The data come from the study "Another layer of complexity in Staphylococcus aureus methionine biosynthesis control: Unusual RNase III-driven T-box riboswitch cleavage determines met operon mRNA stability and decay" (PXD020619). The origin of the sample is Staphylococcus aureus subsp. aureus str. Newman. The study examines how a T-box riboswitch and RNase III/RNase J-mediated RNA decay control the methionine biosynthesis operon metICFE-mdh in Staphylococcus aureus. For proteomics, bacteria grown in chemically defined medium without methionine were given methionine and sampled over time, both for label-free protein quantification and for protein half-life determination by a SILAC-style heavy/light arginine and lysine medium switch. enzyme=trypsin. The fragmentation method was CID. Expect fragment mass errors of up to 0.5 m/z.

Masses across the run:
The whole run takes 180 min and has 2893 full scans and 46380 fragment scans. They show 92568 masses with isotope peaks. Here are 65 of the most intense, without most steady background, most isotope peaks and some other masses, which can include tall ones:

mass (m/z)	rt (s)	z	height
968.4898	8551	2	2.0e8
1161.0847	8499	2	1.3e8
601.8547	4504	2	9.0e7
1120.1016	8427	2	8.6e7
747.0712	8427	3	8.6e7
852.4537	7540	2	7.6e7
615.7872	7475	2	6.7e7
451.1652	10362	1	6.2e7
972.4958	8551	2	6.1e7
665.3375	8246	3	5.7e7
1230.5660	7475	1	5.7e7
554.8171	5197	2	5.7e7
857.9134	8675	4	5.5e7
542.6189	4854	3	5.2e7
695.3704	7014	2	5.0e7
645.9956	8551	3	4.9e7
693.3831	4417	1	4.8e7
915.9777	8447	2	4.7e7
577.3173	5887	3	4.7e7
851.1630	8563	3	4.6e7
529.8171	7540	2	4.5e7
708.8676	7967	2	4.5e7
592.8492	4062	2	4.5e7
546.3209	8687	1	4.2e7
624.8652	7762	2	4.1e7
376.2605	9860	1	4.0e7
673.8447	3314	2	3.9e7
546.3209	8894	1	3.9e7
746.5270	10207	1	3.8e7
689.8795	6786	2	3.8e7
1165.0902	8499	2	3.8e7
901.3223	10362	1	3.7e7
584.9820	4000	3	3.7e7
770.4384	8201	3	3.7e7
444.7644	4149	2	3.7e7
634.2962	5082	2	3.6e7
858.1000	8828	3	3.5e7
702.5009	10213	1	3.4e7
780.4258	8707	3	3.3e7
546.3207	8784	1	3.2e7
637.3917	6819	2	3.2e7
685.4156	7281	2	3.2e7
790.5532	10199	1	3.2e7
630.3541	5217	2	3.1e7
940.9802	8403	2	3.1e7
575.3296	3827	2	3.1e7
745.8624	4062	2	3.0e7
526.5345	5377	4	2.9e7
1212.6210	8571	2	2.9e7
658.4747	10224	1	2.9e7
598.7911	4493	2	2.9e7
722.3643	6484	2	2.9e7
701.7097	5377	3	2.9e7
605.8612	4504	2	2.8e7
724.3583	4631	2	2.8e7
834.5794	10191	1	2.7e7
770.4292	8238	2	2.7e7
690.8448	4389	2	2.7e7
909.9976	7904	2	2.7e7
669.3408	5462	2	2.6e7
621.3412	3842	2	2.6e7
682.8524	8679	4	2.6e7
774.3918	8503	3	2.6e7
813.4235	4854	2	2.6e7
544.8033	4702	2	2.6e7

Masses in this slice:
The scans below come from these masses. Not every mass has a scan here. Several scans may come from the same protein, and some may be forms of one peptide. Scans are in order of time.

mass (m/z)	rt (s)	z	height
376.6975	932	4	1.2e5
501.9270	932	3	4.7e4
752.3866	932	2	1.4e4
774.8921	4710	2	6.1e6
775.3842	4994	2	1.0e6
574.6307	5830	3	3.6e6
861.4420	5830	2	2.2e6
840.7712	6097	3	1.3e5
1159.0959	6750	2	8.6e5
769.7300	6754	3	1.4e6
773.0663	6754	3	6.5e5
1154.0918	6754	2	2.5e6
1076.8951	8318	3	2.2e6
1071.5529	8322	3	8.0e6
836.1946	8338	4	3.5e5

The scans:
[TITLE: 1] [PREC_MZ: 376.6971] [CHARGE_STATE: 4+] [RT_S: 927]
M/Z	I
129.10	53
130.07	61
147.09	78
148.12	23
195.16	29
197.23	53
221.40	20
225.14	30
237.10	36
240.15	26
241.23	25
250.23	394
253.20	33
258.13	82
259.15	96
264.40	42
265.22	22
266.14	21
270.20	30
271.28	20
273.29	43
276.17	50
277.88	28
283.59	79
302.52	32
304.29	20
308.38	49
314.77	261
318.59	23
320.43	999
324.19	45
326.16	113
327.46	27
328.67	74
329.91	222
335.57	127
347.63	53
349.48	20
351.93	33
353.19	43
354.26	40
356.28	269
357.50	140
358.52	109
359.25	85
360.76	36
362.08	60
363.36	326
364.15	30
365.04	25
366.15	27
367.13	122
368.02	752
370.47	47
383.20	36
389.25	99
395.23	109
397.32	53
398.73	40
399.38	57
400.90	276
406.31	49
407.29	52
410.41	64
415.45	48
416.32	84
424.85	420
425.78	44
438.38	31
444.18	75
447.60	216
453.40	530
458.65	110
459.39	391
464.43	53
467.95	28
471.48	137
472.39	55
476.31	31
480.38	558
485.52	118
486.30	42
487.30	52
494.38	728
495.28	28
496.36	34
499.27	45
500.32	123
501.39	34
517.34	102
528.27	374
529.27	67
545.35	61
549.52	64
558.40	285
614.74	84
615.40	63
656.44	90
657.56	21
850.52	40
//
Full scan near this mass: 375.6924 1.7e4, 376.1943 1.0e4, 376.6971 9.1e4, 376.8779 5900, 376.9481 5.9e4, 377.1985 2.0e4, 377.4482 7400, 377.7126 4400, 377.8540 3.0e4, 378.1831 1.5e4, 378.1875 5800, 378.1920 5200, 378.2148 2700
Fragment ions:
- 147.09: y1
- 258.13: y2-H2O
- 259.15: y2-NH3 or y4^2
- 270.20: b2
- 276.17: y2
- 329.91: b8^3
- 356.28: y6^2
- 389.25: y3
- 399.38: b3
- 424.85: y7^2
- 453.40: b11^3
- 485.52: b8-H2O^2
- 494.38: b8^2
- 500.32: y4-NH3 or a4
- 517.34: y4
- 528.27: b4
- 529.27: b4 13C
- 558.40: b9^2
- 614.74: b10^2
- 656.44: b5
- 657.56: b5 13C
- 850.52: b7
Candidate: LREEQHGHQIEK (0.99)

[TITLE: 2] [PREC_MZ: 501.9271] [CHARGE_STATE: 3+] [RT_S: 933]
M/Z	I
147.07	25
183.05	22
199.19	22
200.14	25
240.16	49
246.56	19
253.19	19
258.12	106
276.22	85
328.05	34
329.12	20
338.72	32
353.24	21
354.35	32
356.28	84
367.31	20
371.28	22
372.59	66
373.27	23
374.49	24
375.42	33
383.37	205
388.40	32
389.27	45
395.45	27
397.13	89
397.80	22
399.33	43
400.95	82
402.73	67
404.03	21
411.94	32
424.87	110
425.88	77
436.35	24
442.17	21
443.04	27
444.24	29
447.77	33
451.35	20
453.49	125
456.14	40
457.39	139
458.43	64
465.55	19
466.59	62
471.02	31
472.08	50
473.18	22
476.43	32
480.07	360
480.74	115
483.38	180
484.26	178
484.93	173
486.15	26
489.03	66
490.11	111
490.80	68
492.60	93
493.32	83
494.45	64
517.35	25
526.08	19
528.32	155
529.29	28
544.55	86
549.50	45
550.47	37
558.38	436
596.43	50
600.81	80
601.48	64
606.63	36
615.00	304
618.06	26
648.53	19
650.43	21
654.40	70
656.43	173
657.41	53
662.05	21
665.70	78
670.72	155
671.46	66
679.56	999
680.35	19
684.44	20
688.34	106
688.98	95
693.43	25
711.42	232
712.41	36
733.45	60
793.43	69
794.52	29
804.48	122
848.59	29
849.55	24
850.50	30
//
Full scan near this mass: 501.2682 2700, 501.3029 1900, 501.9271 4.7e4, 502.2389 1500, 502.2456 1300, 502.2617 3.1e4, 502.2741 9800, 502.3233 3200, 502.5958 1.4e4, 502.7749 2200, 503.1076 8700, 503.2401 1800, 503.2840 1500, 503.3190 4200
Same neutral mass as scan 1, in a different charge state and at about the same time. Shared peaks include that scan's b10^2, b11^3, y1, y2, y3, y4, y6^2 and y7^2.
Fragment ions:
- 147.07: y1
- 258.12: y2-H2O
- 276.22: y2
- 356.28: y6^2
- 389.27: y3
- 397.13: b6^2
- 399.33: b3
- 424.87: y7^2
- 453.49: b11^3
- 480.07: y8-H2O^2
- 517.35: y4
- 528.32: b4
- 529.29: b4 13C
- 544.55: y9-H2O^2
- 558.38: b9^2
- 615.00: b10^2
- 654.40: y5
- 656.43: b5
- 657.41: b5 13C
- 679.56: b11^2
- 711.42: y6
- 712.41: y6 13C
- 793.43: b6
- 794.52: b6 13C
- 848.59: y7
- 850.50: b7
Candidate: LREEQHGHQIEK (0.99)

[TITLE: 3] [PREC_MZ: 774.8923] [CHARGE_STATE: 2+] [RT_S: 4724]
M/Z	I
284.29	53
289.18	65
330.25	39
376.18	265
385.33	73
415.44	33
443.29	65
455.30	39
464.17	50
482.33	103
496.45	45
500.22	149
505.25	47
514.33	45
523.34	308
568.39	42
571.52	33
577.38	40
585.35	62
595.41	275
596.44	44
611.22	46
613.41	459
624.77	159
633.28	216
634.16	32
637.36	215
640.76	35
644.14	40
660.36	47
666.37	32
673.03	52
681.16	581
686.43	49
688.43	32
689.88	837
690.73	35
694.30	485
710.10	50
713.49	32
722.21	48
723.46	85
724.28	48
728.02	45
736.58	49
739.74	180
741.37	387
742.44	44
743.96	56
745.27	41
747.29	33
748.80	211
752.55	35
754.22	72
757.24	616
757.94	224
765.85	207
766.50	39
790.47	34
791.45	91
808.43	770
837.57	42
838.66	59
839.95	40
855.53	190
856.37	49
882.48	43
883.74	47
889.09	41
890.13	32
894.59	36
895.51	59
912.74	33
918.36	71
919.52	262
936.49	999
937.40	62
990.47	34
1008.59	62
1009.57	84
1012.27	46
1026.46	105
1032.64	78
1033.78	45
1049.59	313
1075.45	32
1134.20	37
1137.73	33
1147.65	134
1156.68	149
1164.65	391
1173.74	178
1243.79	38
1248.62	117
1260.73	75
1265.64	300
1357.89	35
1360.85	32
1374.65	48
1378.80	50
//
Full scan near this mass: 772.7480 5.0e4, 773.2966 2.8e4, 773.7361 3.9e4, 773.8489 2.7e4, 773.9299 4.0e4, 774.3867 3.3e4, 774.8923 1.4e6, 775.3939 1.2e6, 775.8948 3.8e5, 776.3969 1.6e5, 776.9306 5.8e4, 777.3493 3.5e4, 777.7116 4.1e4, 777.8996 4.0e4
Fragment ions:
- 284.29: b3
- 289.18: y2
- 376.18: y3
- 385.33: b4
- 482.33: b5-H2O
- 500.22: b5
- 523.34: y4
- 585.35: a6
- 595.41: b6-H2O
- 596.44: b6-H2O 13C
- 613.41: b6
- 633.28: y11^2
- 637.36: y5
- 689.88: y12^2
- 694.30: y6
- 713.49: a7
- 723.46: b7-H2O
- 724.28: b7-H2O 13C
- 739.74: y13^2
- 741.37: b7
- 742.44: b7 13C
- 765.85: precursor-H2O^2
- 790.47: y7-H2O
- 791.45: y7-NH3
- 808.43: y7
- 837.57: b8-H2O
- 855.53: b8
- 856.37: b8 13C
- 894.59: b9-H2O
- 895.51: b9-NH3
- 919.52: y8-NH3
- 936.49: y8
- 937.40: y8 13C
- 1008.59: b10-H2O
- 1009.57: b10-NH3
- 1026.46: b10
- 1049.59: y9
- 1147.65: y10-NH3
- 1156.68: b11-NH3
- 1164.65: y10
- 1173.74: b11
- 1248.62: y11-NH3
- 1260.73: b12
- 1265.64: y11
- 1374.65: b13
- 1378.80: y12
Candidate: AVLTDIQNGNFSNR (0.99)

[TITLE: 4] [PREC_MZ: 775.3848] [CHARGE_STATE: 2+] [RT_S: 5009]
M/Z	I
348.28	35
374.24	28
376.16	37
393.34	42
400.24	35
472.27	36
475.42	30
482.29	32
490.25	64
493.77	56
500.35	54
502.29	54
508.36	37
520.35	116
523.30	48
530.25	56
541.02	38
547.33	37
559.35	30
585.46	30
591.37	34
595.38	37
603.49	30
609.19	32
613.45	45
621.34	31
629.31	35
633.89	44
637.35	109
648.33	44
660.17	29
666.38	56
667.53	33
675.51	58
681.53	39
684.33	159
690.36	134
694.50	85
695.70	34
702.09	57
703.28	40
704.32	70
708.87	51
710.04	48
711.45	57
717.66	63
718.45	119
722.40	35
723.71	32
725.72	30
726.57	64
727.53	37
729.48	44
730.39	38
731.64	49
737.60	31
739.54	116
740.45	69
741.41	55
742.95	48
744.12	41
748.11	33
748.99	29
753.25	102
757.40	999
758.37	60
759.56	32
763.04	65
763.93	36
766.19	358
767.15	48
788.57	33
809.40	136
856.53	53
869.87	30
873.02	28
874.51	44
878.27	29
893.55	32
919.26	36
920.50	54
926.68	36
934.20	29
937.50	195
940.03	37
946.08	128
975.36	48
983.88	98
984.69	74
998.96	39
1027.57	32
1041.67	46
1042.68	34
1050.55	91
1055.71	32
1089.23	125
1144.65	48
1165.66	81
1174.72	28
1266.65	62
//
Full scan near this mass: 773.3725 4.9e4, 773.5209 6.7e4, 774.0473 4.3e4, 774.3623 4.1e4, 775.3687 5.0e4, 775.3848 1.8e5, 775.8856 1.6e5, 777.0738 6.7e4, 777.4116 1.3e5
Against scan 3, this peptide measures about 0.99 Da heavier. Recurring here: that scan's b5, b6, y3, y4, y5, y6 and y12^2.
Fragment ions:
- 376.16: y3
- 482.29: b5-H2O
- 500.35: b5
- 523.30: y4
- 585.46: a6
- 595.38: b6-H2O
- 613.45: b6
- 637.35: y5
- 690.36: y12^2
- 694.50: y6
- 766.19: precursor-H2O^2
- 809.40: y7
- 856.53: b8
- 920.50: y8-NH3
- 937.50: y8
- 1027.57: b10
- 1050.55: y9
- 1165.66: y10
- 1174.72: b11
- 1266.65: y11
Candidate: AVLTDIQN[Deamidated]GNFSNR (0.99)

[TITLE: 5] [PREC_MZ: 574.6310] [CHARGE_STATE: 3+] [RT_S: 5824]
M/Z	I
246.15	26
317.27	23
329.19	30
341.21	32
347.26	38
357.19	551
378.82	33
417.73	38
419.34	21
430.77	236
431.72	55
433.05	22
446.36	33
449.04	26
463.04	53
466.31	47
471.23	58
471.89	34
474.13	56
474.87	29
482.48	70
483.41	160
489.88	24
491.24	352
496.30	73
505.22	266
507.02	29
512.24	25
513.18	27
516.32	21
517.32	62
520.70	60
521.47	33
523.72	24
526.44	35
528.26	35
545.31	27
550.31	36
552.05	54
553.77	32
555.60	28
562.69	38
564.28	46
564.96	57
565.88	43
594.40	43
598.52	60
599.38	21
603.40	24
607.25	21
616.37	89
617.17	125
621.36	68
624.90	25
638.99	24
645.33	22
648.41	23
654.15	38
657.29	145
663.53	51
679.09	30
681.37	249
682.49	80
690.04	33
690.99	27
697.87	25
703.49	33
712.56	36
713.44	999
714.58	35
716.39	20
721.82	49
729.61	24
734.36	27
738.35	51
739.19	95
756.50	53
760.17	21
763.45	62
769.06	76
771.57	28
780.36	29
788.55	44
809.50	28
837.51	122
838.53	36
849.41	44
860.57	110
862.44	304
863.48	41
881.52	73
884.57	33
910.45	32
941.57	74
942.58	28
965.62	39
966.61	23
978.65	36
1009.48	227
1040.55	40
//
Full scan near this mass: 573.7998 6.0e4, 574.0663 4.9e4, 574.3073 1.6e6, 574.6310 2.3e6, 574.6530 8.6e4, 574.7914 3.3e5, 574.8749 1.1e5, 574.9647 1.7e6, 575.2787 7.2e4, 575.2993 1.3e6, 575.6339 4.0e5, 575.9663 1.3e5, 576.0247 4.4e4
Fragment ions:
- 246.15: y2
- 317.27: y3
- 329.19: b3
- 357.19: y7^2
- 430.77: y8^2
- 446.36: y4
- 505.22: b9^2
- 517.32: y5
- 616.37: y6
- 648.41: b6
- 713.44: y7
- 714.58: y7 13C
- 739.19: b14^2
- 860.57: y8
- 862.44: b8
- 863.48: b8 13C
- 1009.48: b9
Candidate: AKEDGFDVFPVAEAVK (0.99)

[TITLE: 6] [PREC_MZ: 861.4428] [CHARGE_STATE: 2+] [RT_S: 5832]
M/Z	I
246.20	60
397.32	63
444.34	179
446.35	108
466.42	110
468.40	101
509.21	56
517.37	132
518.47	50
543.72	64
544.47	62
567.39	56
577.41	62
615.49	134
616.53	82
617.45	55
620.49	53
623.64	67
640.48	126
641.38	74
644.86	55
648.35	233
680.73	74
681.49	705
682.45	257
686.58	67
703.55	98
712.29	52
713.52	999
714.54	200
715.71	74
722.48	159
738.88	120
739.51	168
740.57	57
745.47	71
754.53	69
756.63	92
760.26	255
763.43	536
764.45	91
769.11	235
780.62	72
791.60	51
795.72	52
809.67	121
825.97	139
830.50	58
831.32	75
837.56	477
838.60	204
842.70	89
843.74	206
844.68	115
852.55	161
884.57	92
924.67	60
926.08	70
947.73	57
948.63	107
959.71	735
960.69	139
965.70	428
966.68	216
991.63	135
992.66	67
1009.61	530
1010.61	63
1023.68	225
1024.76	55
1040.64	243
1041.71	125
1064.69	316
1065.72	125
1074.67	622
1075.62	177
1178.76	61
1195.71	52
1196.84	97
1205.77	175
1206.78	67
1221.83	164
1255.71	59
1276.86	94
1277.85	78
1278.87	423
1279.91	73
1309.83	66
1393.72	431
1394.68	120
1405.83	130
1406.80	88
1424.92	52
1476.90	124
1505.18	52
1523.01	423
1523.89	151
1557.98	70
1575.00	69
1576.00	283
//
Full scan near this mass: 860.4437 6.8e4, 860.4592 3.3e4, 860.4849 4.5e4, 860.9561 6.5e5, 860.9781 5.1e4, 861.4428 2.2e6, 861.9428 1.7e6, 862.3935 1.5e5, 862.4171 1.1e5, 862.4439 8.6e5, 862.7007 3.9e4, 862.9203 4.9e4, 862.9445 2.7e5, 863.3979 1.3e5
Same neutral mass as scan 5, at another charge and at about the same time. Shared peaks include scan 5's b6, b9, y2, y4, y5, y6 and y7.
Fragment ions:
- 246.20: y2
- 444.34: b4
- 446.35: y4
- 517.37: y5
- 518.47: y5 13C
- 616.53: y6
- 620.49: a6
- 648.35: b6
- 703.55: b13^2
- 713.52: y7
- 714.54: y7 13C
- 745.47: b7-H2O
- 763.43: b7
- 764.45: b7 13C
- 825.97: y15^2
- 852.55: precursor-H2O^2
- 959.71: y9
- 960.69: y9 13C
- 991.63: b9-H2O
- 1009.61: b9
- 1010.61: b9 13C
- 1074.67: y10
- 1075.62: y10 13C
- 1205.77: b11
- 1206.78: b11 13C
- 1221.83: y11
- 1276.86: b12
- 1277.85: b12 13C
- 1278.87: y12
- 1279.91: y12 13C
- 1393.72: y13
- 1394.68: y13 13C
- 1405.83: b13
- 1406.80: b13 13C
- 1476.90: b14
- 1523.01: y14
- 1523.89: y14 13C
- 1557.98: b15-H2O
- 1576.00: b15
Candidate: AKEDGFDVFPVAEAVK (0.99)

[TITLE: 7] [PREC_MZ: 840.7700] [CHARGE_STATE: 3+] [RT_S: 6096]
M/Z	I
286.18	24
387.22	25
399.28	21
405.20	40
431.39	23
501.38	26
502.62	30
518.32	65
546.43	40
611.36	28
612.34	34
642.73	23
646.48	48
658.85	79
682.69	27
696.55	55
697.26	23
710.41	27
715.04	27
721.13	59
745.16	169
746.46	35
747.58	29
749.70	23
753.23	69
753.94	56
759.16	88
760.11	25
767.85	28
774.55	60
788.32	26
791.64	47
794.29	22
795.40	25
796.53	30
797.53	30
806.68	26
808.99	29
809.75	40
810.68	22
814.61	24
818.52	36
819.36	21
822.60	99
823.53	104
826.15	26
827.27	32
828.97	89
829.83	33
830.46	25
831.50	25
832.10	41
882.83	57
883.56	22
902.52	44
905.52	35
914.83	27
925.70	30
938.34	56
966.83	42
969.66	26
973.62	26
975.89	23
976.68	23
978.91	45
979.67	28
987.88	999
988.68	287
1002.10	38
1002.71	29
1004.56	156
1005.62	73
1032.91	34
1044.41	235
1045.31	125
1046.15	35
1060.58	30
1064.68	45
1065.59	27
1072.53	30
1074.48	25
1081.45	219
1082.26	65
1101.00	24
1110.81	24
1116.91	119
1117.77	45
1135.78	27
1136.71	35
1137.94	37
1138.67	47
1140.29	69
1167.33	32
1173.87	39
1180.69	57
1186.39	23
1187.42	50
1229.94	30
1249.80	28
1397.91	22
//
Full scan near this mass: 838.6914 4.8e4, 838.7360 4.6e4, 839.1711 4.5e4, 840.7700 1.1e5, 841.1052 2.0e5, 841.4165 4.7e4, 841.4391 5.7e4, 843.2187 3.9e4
Fragment ions:
- 431.39: y4
- 518.32: y5
- 646.48: y7
- 759.16: y15^2
- 774.55: y8
- 902.52: y9
- 905.52: b8
- 1004.56: b9
- 1005.62: b9 13C
- 1072.53: y11
Candidate: [Carbamidomethyl]-RTFVEGSAVPSLFGIQQGASGQAR (0.60); or RTFVE[Carbamidomethyl]GSAVPSLFGIQQGASGQAR (0.15); or something else (0.25)
Positional isomers that this scan does not fully resolve.

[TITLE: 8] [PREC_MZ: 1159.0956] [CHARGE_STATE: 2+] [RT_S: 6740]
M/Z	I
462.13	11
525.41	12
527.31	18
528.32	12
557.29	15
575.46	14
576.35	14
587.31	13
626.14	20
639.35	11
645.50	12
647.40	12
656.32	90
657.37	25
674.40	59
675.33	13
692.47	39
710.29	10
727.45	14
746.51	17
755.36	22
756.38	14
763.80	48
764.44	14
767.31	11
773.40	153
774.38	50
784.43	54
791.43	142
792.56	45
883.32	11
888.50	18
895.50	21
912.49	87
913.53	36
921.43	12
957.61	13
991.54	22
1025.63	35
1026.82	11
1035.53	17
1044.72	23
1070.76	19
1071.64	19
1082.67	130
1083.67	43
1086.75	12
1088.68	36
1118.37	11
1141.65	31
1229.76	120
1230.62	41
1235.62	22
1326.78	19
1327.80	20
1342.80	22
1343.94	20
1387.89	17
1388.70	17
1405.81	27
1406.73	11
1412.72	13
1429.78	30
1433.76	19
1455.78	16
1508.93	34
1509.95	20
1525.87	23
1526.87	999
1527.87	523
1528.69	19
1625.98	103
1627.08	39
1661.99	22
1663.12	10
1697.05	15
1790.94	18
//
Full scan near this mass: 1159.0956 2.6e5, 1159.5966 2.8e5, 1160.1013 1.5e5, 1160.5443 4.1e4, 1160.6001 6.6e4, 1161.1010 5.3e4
Fragment ions:
- 656.32: y7
- 657.37: y7 13C
- 674.40: b7-H2O
- 675.33: b7-H2O 13C
- 692.47: b7
- 773.40: b8-H2O
- 774.38: b8-H2O 13C
- 784.43: y8
- 791.43: b8
- 792.56: b8 13C
- 895.50: y9-NH3
- 912.49: y9
- 913.53: y9 13C
- 1025.63: y10
- 1026.82: y10 13C
- 1082.67: y11
- 1083.67: y11 13C
- 1088.68: b11
- 1229.76: y12
- 1230.62: y12 13C
- 1235.62: b12
- 1342.80: y13
- 1343.94: y13 13C
- 1405.81: b14
- 1406.73: b14 13C
- 1429.78: y14
- 1508.93: y15-H2O
- 1509.95: y15-H2O 13C
- 1526.87: y15
- 1527.87: y15 13C
- 1625.98: y16
- 1627.08: y16 13C
- 1661.99: b16
- 1663.12: b16 13C
Candidate: TFVEGSAVPSLFGIQQGASGQAR[Label:13C(6)15N(4)] (0.99)

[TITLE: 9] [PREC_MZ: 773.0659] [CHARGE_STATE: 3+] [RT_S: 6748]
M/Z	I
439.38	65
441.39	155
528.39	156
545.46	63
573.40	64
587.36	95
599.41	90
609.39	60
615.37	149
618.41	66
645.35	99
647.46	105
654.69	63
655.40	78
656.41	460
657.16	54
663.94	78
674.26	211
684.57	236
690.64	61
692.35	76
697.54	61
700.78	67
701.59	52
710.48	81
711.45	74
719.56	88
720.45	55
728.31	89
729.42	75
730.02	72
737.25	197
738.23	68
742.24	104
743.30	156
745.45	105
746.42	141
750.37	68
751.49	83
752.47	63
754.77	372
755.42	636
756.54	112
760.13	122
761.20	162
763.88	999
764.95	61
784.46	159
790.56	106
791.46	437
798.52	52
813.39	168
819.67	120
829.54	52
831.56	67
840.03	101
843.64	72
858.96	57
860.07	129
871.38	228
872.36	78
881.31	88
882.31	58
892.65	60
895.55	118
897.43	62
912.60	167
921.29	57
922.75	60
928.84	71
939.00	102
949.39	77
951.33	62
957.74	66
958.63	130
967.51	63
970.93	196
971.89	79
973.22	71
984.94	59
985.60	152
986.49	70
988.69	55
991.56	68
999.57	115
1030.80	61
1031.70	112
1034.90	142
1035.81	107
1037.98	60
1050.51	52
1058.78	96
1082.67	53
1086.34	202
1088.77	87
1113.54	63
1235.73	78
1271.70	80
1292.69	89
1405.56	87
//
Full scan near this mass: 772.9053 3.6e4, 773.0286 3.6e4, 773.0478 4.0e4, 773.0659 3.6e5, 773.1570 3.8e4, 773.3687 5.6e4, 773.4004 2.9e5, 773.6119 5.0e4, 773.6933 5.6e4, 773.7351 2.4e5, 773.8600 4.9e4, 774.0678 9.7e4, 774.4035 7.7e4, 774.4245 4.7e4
The same neutral mass as scan 8, at another charge and at about the same time. Shared peaks include that scan's b7, b8, b11, b12, y7, y8, y9 and y11.
Fragment ions:
- 441.39: y4
- 528.39: y5
- 599.41: y6
- 615.37: y12^2
- 618.41: b12^2
- 656.41: y7
- 692.35: b7
- 763.88: y15^2
- 784.46: y8
- 791.46: b8
- 813.39: y16^2
- 831.56: b16^2
- 840.03: y17-H2O^2
- 860.07: b17^2
- 892.65: y18^2
- 895.55: b18^2 or y9-NH3
- 912.60: y9
- 939.00: b19^2
- 985.60: y20^2
- 1031.70: b21^2
- 1082.67: y11
- 1088.77: b11
- 1235.73: b12
- 1292.69: b13
Candidate: TFVEGSAVPSLFGIQQGASGQAR[Label:13C(6)15N(4)] (0.99)

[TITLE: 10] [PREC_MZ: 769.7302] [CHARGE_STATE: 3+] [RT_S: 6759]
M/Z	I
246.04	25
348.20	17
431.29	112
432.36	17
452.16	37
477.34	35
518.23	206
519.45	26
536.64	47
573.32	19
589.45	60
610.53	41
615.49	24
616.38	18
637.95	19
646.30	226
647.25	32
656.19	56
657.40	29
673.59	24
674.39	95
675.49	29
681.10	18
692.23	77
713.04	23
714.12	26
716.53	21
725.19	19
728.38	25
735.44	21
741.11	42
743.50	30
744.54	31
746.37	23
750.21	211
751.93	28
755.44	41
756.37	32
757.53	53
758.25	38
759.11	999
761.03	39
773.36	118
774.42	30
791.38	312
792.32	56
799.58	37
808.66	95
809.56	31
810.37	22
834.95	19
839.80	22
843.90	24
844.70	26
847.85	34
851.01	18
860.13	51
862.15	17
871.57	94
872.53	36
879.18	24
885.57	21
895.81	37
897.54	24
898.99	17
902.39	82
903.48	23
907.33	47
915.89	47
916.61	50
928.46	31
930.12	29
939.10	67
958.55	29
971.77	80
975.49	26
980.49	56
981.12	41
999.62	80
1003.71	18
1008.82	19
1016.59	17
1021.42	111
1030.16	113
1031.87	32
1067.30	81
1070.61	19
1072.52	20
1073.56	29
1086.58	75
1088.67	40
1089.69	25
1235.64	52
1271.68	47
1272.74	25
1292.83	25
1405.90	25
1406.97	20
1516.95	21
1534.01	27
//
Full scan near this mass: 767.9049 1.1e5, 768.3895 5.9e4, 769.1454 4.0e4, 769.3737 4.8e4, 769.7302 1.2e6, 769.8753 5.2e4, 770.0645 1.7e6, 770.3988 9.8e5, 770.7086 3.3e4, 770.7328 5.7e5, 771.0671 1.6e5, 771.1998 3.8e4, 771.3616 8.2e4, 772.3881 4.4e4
Relative to scan 9, the neutral mass is about 10.01 Da lighter. The peaks in common include scan 9's b7, b8, b11, b12 and b19^2. Shifted by that mass: scan 9's y4 to 431.29, y5 to 518.23, y7 to 646.30, y9 to 902.39, y11 to 1072.52.
Fragment ions:
- 348.20: b3
- 431.29: y4
- 432.36: y4 13C
- 477.34: b4
- 518.23: y5
- 646.30: y7
- 647.25: y7 13C
- 674.39: b7-H2O
- 675.49: b7-H2O 13C
- 692.23: b7
- 750.21: y15-H2O^2 or y15-NH3^2
- 759.11: y15^2
- 773.36: b8-H2O
- 791.38: b8
- 792.32: b8 13C
- 808.66: y16^2
- 843.90: y17^2
- 902.39: y9
- 903.48: y9 13C
- 939.10: b19^2
- 975.49: b10
- 980.49: y20^2
- 1021.42: y21-NH3^2 or y21-H2O^2
- 1030.16: y21^2
- 1067.30: b22^2
- 1072.52: y11
- 1088.67: b11
- 1089.69: b11 13C
- 1235.64: b12
Candidate: TFVEGSAVPSLFGIQQGASGQAR (0.99)

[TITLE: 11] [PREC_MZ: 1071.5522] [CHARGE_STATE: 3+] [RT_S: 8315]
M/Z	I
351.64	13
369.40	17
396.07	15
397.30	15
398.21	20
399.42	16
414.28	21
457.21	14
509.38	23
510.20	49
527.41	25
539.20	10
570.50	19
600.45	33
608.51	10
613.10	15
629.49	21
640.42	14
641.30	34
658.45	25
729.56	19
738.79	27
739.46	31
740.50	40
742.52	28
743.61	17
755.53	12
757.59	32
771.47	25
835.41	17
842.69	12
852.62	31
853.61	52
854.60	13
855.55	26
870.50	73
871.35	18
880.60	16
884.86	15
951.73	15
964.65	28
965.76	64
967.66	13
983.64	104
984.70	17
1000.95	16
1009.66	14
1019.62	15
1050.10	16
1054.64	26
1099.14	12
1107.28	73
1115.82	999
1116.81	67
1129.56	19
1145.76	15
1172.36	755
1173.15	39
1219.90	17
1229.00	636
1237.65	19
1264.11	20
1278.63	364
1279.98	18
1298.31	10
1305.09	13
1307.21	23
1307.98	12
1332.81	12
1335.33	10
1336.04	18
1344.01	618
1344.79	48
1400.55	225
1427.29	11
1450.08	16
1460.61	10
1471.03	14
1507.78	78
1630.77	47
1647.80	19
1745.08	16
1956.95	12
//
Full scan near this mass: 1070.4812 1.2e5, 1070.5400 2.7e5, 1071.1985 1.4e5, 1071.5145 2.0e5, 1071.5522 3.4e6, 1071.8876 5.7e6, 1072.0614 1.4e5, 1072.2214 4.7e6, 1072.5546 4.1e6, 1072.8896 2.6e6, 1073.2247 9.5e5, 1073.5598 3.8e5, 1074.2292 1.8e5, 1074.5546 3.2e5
Fragment ions:
- 414.28: b4
- 509.38: b5-H2O
- 510.20: b5-NH3
- 527.41: b5
- 600.45: y5
- 641.30: b6-NH3
- 658.45: b6
- 739.46: b7-H2O
- 740.50: b7-NH3
- 757.59: b7
- 853.61: b8-NH3
- 854.60: b8-NH3 13C
- 870.50: b8
- 871.35: b8 13C
- 965.76: b9-H2O
- 983.64: b9
- 984.70: b9 13C
- 1115.82: y19^2
- 1172.36: y20^2
- 1229.00: y21^2
- 1278.63: y22^2
- 1307.21: b23^2
- 1344.01: y23^2
- 1400.55: y24^2
Candidate: QADVIMVLLPDEIQGDVYKNEIEPNLEK (0.90)

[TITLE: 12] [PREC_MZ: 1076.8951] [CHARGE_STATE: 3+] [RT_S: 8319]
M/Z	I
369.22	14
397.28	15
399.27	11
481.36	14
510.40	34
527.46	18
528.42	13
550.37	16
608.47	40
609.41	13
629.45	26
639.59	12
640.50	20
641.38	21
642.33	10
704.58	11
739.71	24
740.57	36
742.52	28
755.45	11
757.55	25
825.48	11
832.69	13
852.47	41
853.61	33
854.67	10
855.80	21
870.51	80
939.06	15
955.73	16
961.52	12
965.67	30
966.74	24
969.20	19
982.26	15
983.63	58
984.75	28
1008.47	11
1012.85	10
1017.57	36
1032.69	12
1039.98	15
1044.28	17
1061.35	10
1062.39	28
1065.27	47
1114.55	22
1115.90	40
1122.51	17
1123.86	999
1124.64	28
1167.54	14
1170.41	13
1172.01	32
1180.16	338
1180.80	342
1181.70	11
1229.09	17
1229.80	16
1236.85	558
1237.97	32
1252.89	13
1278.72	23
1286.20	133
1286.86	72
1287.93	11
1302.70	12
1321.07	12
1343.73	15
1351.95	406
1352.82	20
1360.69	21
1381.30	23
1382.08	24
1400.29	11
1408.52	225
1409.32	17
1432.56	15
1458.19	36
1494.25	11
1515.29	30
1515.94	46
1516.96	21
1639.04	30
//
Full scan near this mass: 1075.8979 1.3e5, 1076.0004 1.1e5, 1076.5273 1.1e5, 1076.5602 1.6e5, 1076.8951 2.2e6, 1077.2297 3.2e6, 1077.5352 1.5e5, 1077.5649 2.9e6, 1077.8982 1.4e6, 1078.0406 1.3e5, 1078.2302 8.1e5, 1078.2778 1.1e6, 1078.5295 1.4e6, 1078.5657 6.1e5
Against scan 11, the neutral mass is about 16.03 Da heavier. The peaks in common include scan 11's b7, b8 and b9. Moved by the same mass, divided by the ion's charge: scan 11's y19^2 to 1123.86, y20^2 to 1180.16, y21^2 to 1236.85, y22^2 to 1286.20, y23^2 to 1351.95.
Fragment ions:
- 510.40: b5-NH3
- 608.47: y5
- 609.41: y5 13C
- 641.38: b6-NH3
- 642.33: b6-NH3 13C
- 740.57: b7-NH3
- 757.55: b7
- 870.51: b8
- 965.67: b9-H2O
- 983.63: b9
- 984.75: b9 13C
- 1017.57: y17^2
- 1123.86: y19^2
- 1180.16: y20^2
- 1236.85: y21^2
- 1286.20: y22^2
- 1351.95: y23^2
- 1408.52: y24^2
- 1515.29: y26^2
Candidate: QADVIMVLLPDEIQGDVYK[Label:13C(6)15N(2)]NEIEPNLEK[Label:13C(6)15N(2)] (0.99)

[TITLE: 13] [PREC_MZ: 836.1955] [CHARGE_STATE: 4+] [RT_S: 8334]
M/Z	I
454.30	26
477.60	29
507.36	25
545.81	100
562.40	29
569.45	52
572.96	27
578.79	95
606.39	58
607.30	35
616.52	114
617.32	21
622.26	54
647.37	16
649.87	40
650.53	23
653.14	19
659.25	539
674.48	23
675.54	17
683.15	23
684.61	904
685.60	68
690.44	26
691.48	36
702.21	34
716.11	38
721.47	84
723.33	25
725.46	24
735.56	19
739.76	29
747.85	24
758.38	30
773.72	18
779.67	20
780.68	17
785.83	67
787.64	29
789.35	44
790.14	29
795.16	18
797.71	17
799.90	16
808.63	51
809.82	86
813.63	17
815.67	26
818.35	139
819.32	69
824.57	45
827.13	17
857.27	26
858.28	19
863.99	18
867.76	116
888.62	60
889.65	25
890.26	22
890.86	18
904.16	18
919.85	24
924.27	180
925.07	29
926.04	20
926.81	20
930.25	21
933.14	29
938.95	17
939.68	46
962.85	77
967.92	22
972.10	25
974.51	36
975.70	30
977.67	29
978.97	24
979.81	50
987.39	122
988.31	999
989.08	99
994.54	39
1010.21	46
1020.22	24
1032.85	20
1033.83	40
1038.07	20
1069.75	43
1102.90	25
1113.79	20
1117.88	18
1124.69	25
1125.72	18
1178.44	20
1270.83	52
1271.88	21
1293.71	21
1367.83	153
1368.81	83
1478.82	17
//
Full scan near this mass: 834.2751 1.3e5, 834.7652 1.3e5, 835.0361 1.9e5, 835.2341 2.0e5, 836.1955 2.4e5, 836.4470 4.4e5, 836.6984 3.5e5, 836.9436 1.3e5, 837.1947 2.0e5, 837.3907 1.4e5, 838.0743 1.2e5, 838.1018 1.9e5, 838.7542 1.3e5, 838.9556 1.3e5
Fragment ions:
- 507.36: b5
- 545.81: b15^3
- 578.79: b16^3
- 616.52: b17^3
- 659.25: b18^3
- 674.48: y6
- 684.61: y13^2
- 721.47: y20^3
- 725.46: b7
- 818.35: b15^2
- 867.76: b16^2
- 888.62: y8
- 889.65: y8 13C
- 924.27: b17^2
- 988.31: b18^2
- 1270.83: y12
- 1271.88: y12 13C
- 1293.71: b12
- 1367.83: y13
- 1368.81: y13 13C
Candidate: HNALAFAHGFNIHFGVIQPPADVDVFLVAPK (0.99)

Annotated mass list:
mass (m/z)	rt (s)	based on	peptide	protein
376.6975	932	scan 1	LREEQHGHQIEK	ilvC
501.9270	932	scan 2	LREEQHGHQIEK	ilvC
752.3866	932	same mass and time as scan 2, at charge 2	LREEQHGHQIEK	ilvC
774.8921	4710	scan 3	AVLTDIQNGNFSNR	ilvC
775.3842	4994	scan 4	AVLTDIQN[Deamidated]GNFSNR	ilvC
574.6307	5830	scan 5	AKEDGFDVFPVAEAVK	ilvC
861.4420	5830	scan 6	AKEDGFDVFPVAEAVK	ilvC
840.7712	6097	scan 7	[Carbamidomethyl]-RTFVEGSAVPSLFGIQQGASGQAR (uncertain)	ilvC, if the peptide is right
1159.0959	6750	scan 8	TFVEGSAVPSLFGIQQGASGQAR[Label:13C(6)15N(4)]	ilvC
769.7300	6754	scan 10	TFVEGSAVPSLFGIQQGASGQAR	ilvC
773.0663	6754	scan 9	TFVEGSAVPSLFGIQQGASGQAR[Label:13C(6)15N(4)]	ilvC
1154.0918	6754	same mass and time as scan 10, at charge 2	TFVEGSAVPSLFGIQQGASGQAR	ilvC
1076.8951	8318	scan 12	QADVIMVLLPDEIQGDVYK[Label:13C(6)15N(2)]NEIEPNLEK[Label:13C(6)15N(2)]	ilvC
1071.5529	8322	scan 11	QADVIMVLLPDEIQGDVYKNEIEPNLEK	ilvC
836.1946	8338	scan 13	HNALAFAHGFNIHFGVIQPPADVDVFLVAPK	ilvC

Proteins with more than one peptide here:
- Scans 1, 2, 3, 4, 5, 6, 8, 9, 10, 11, 12 and 13: 6 peptides of Ketol-acid reductoisomerase (NADP(+)) (ilvC, A6QIQ2). These scans cover residues 56-130, 139-161, 276-289 and 304-315 of its 334 residues. Scan 7 may belong here too.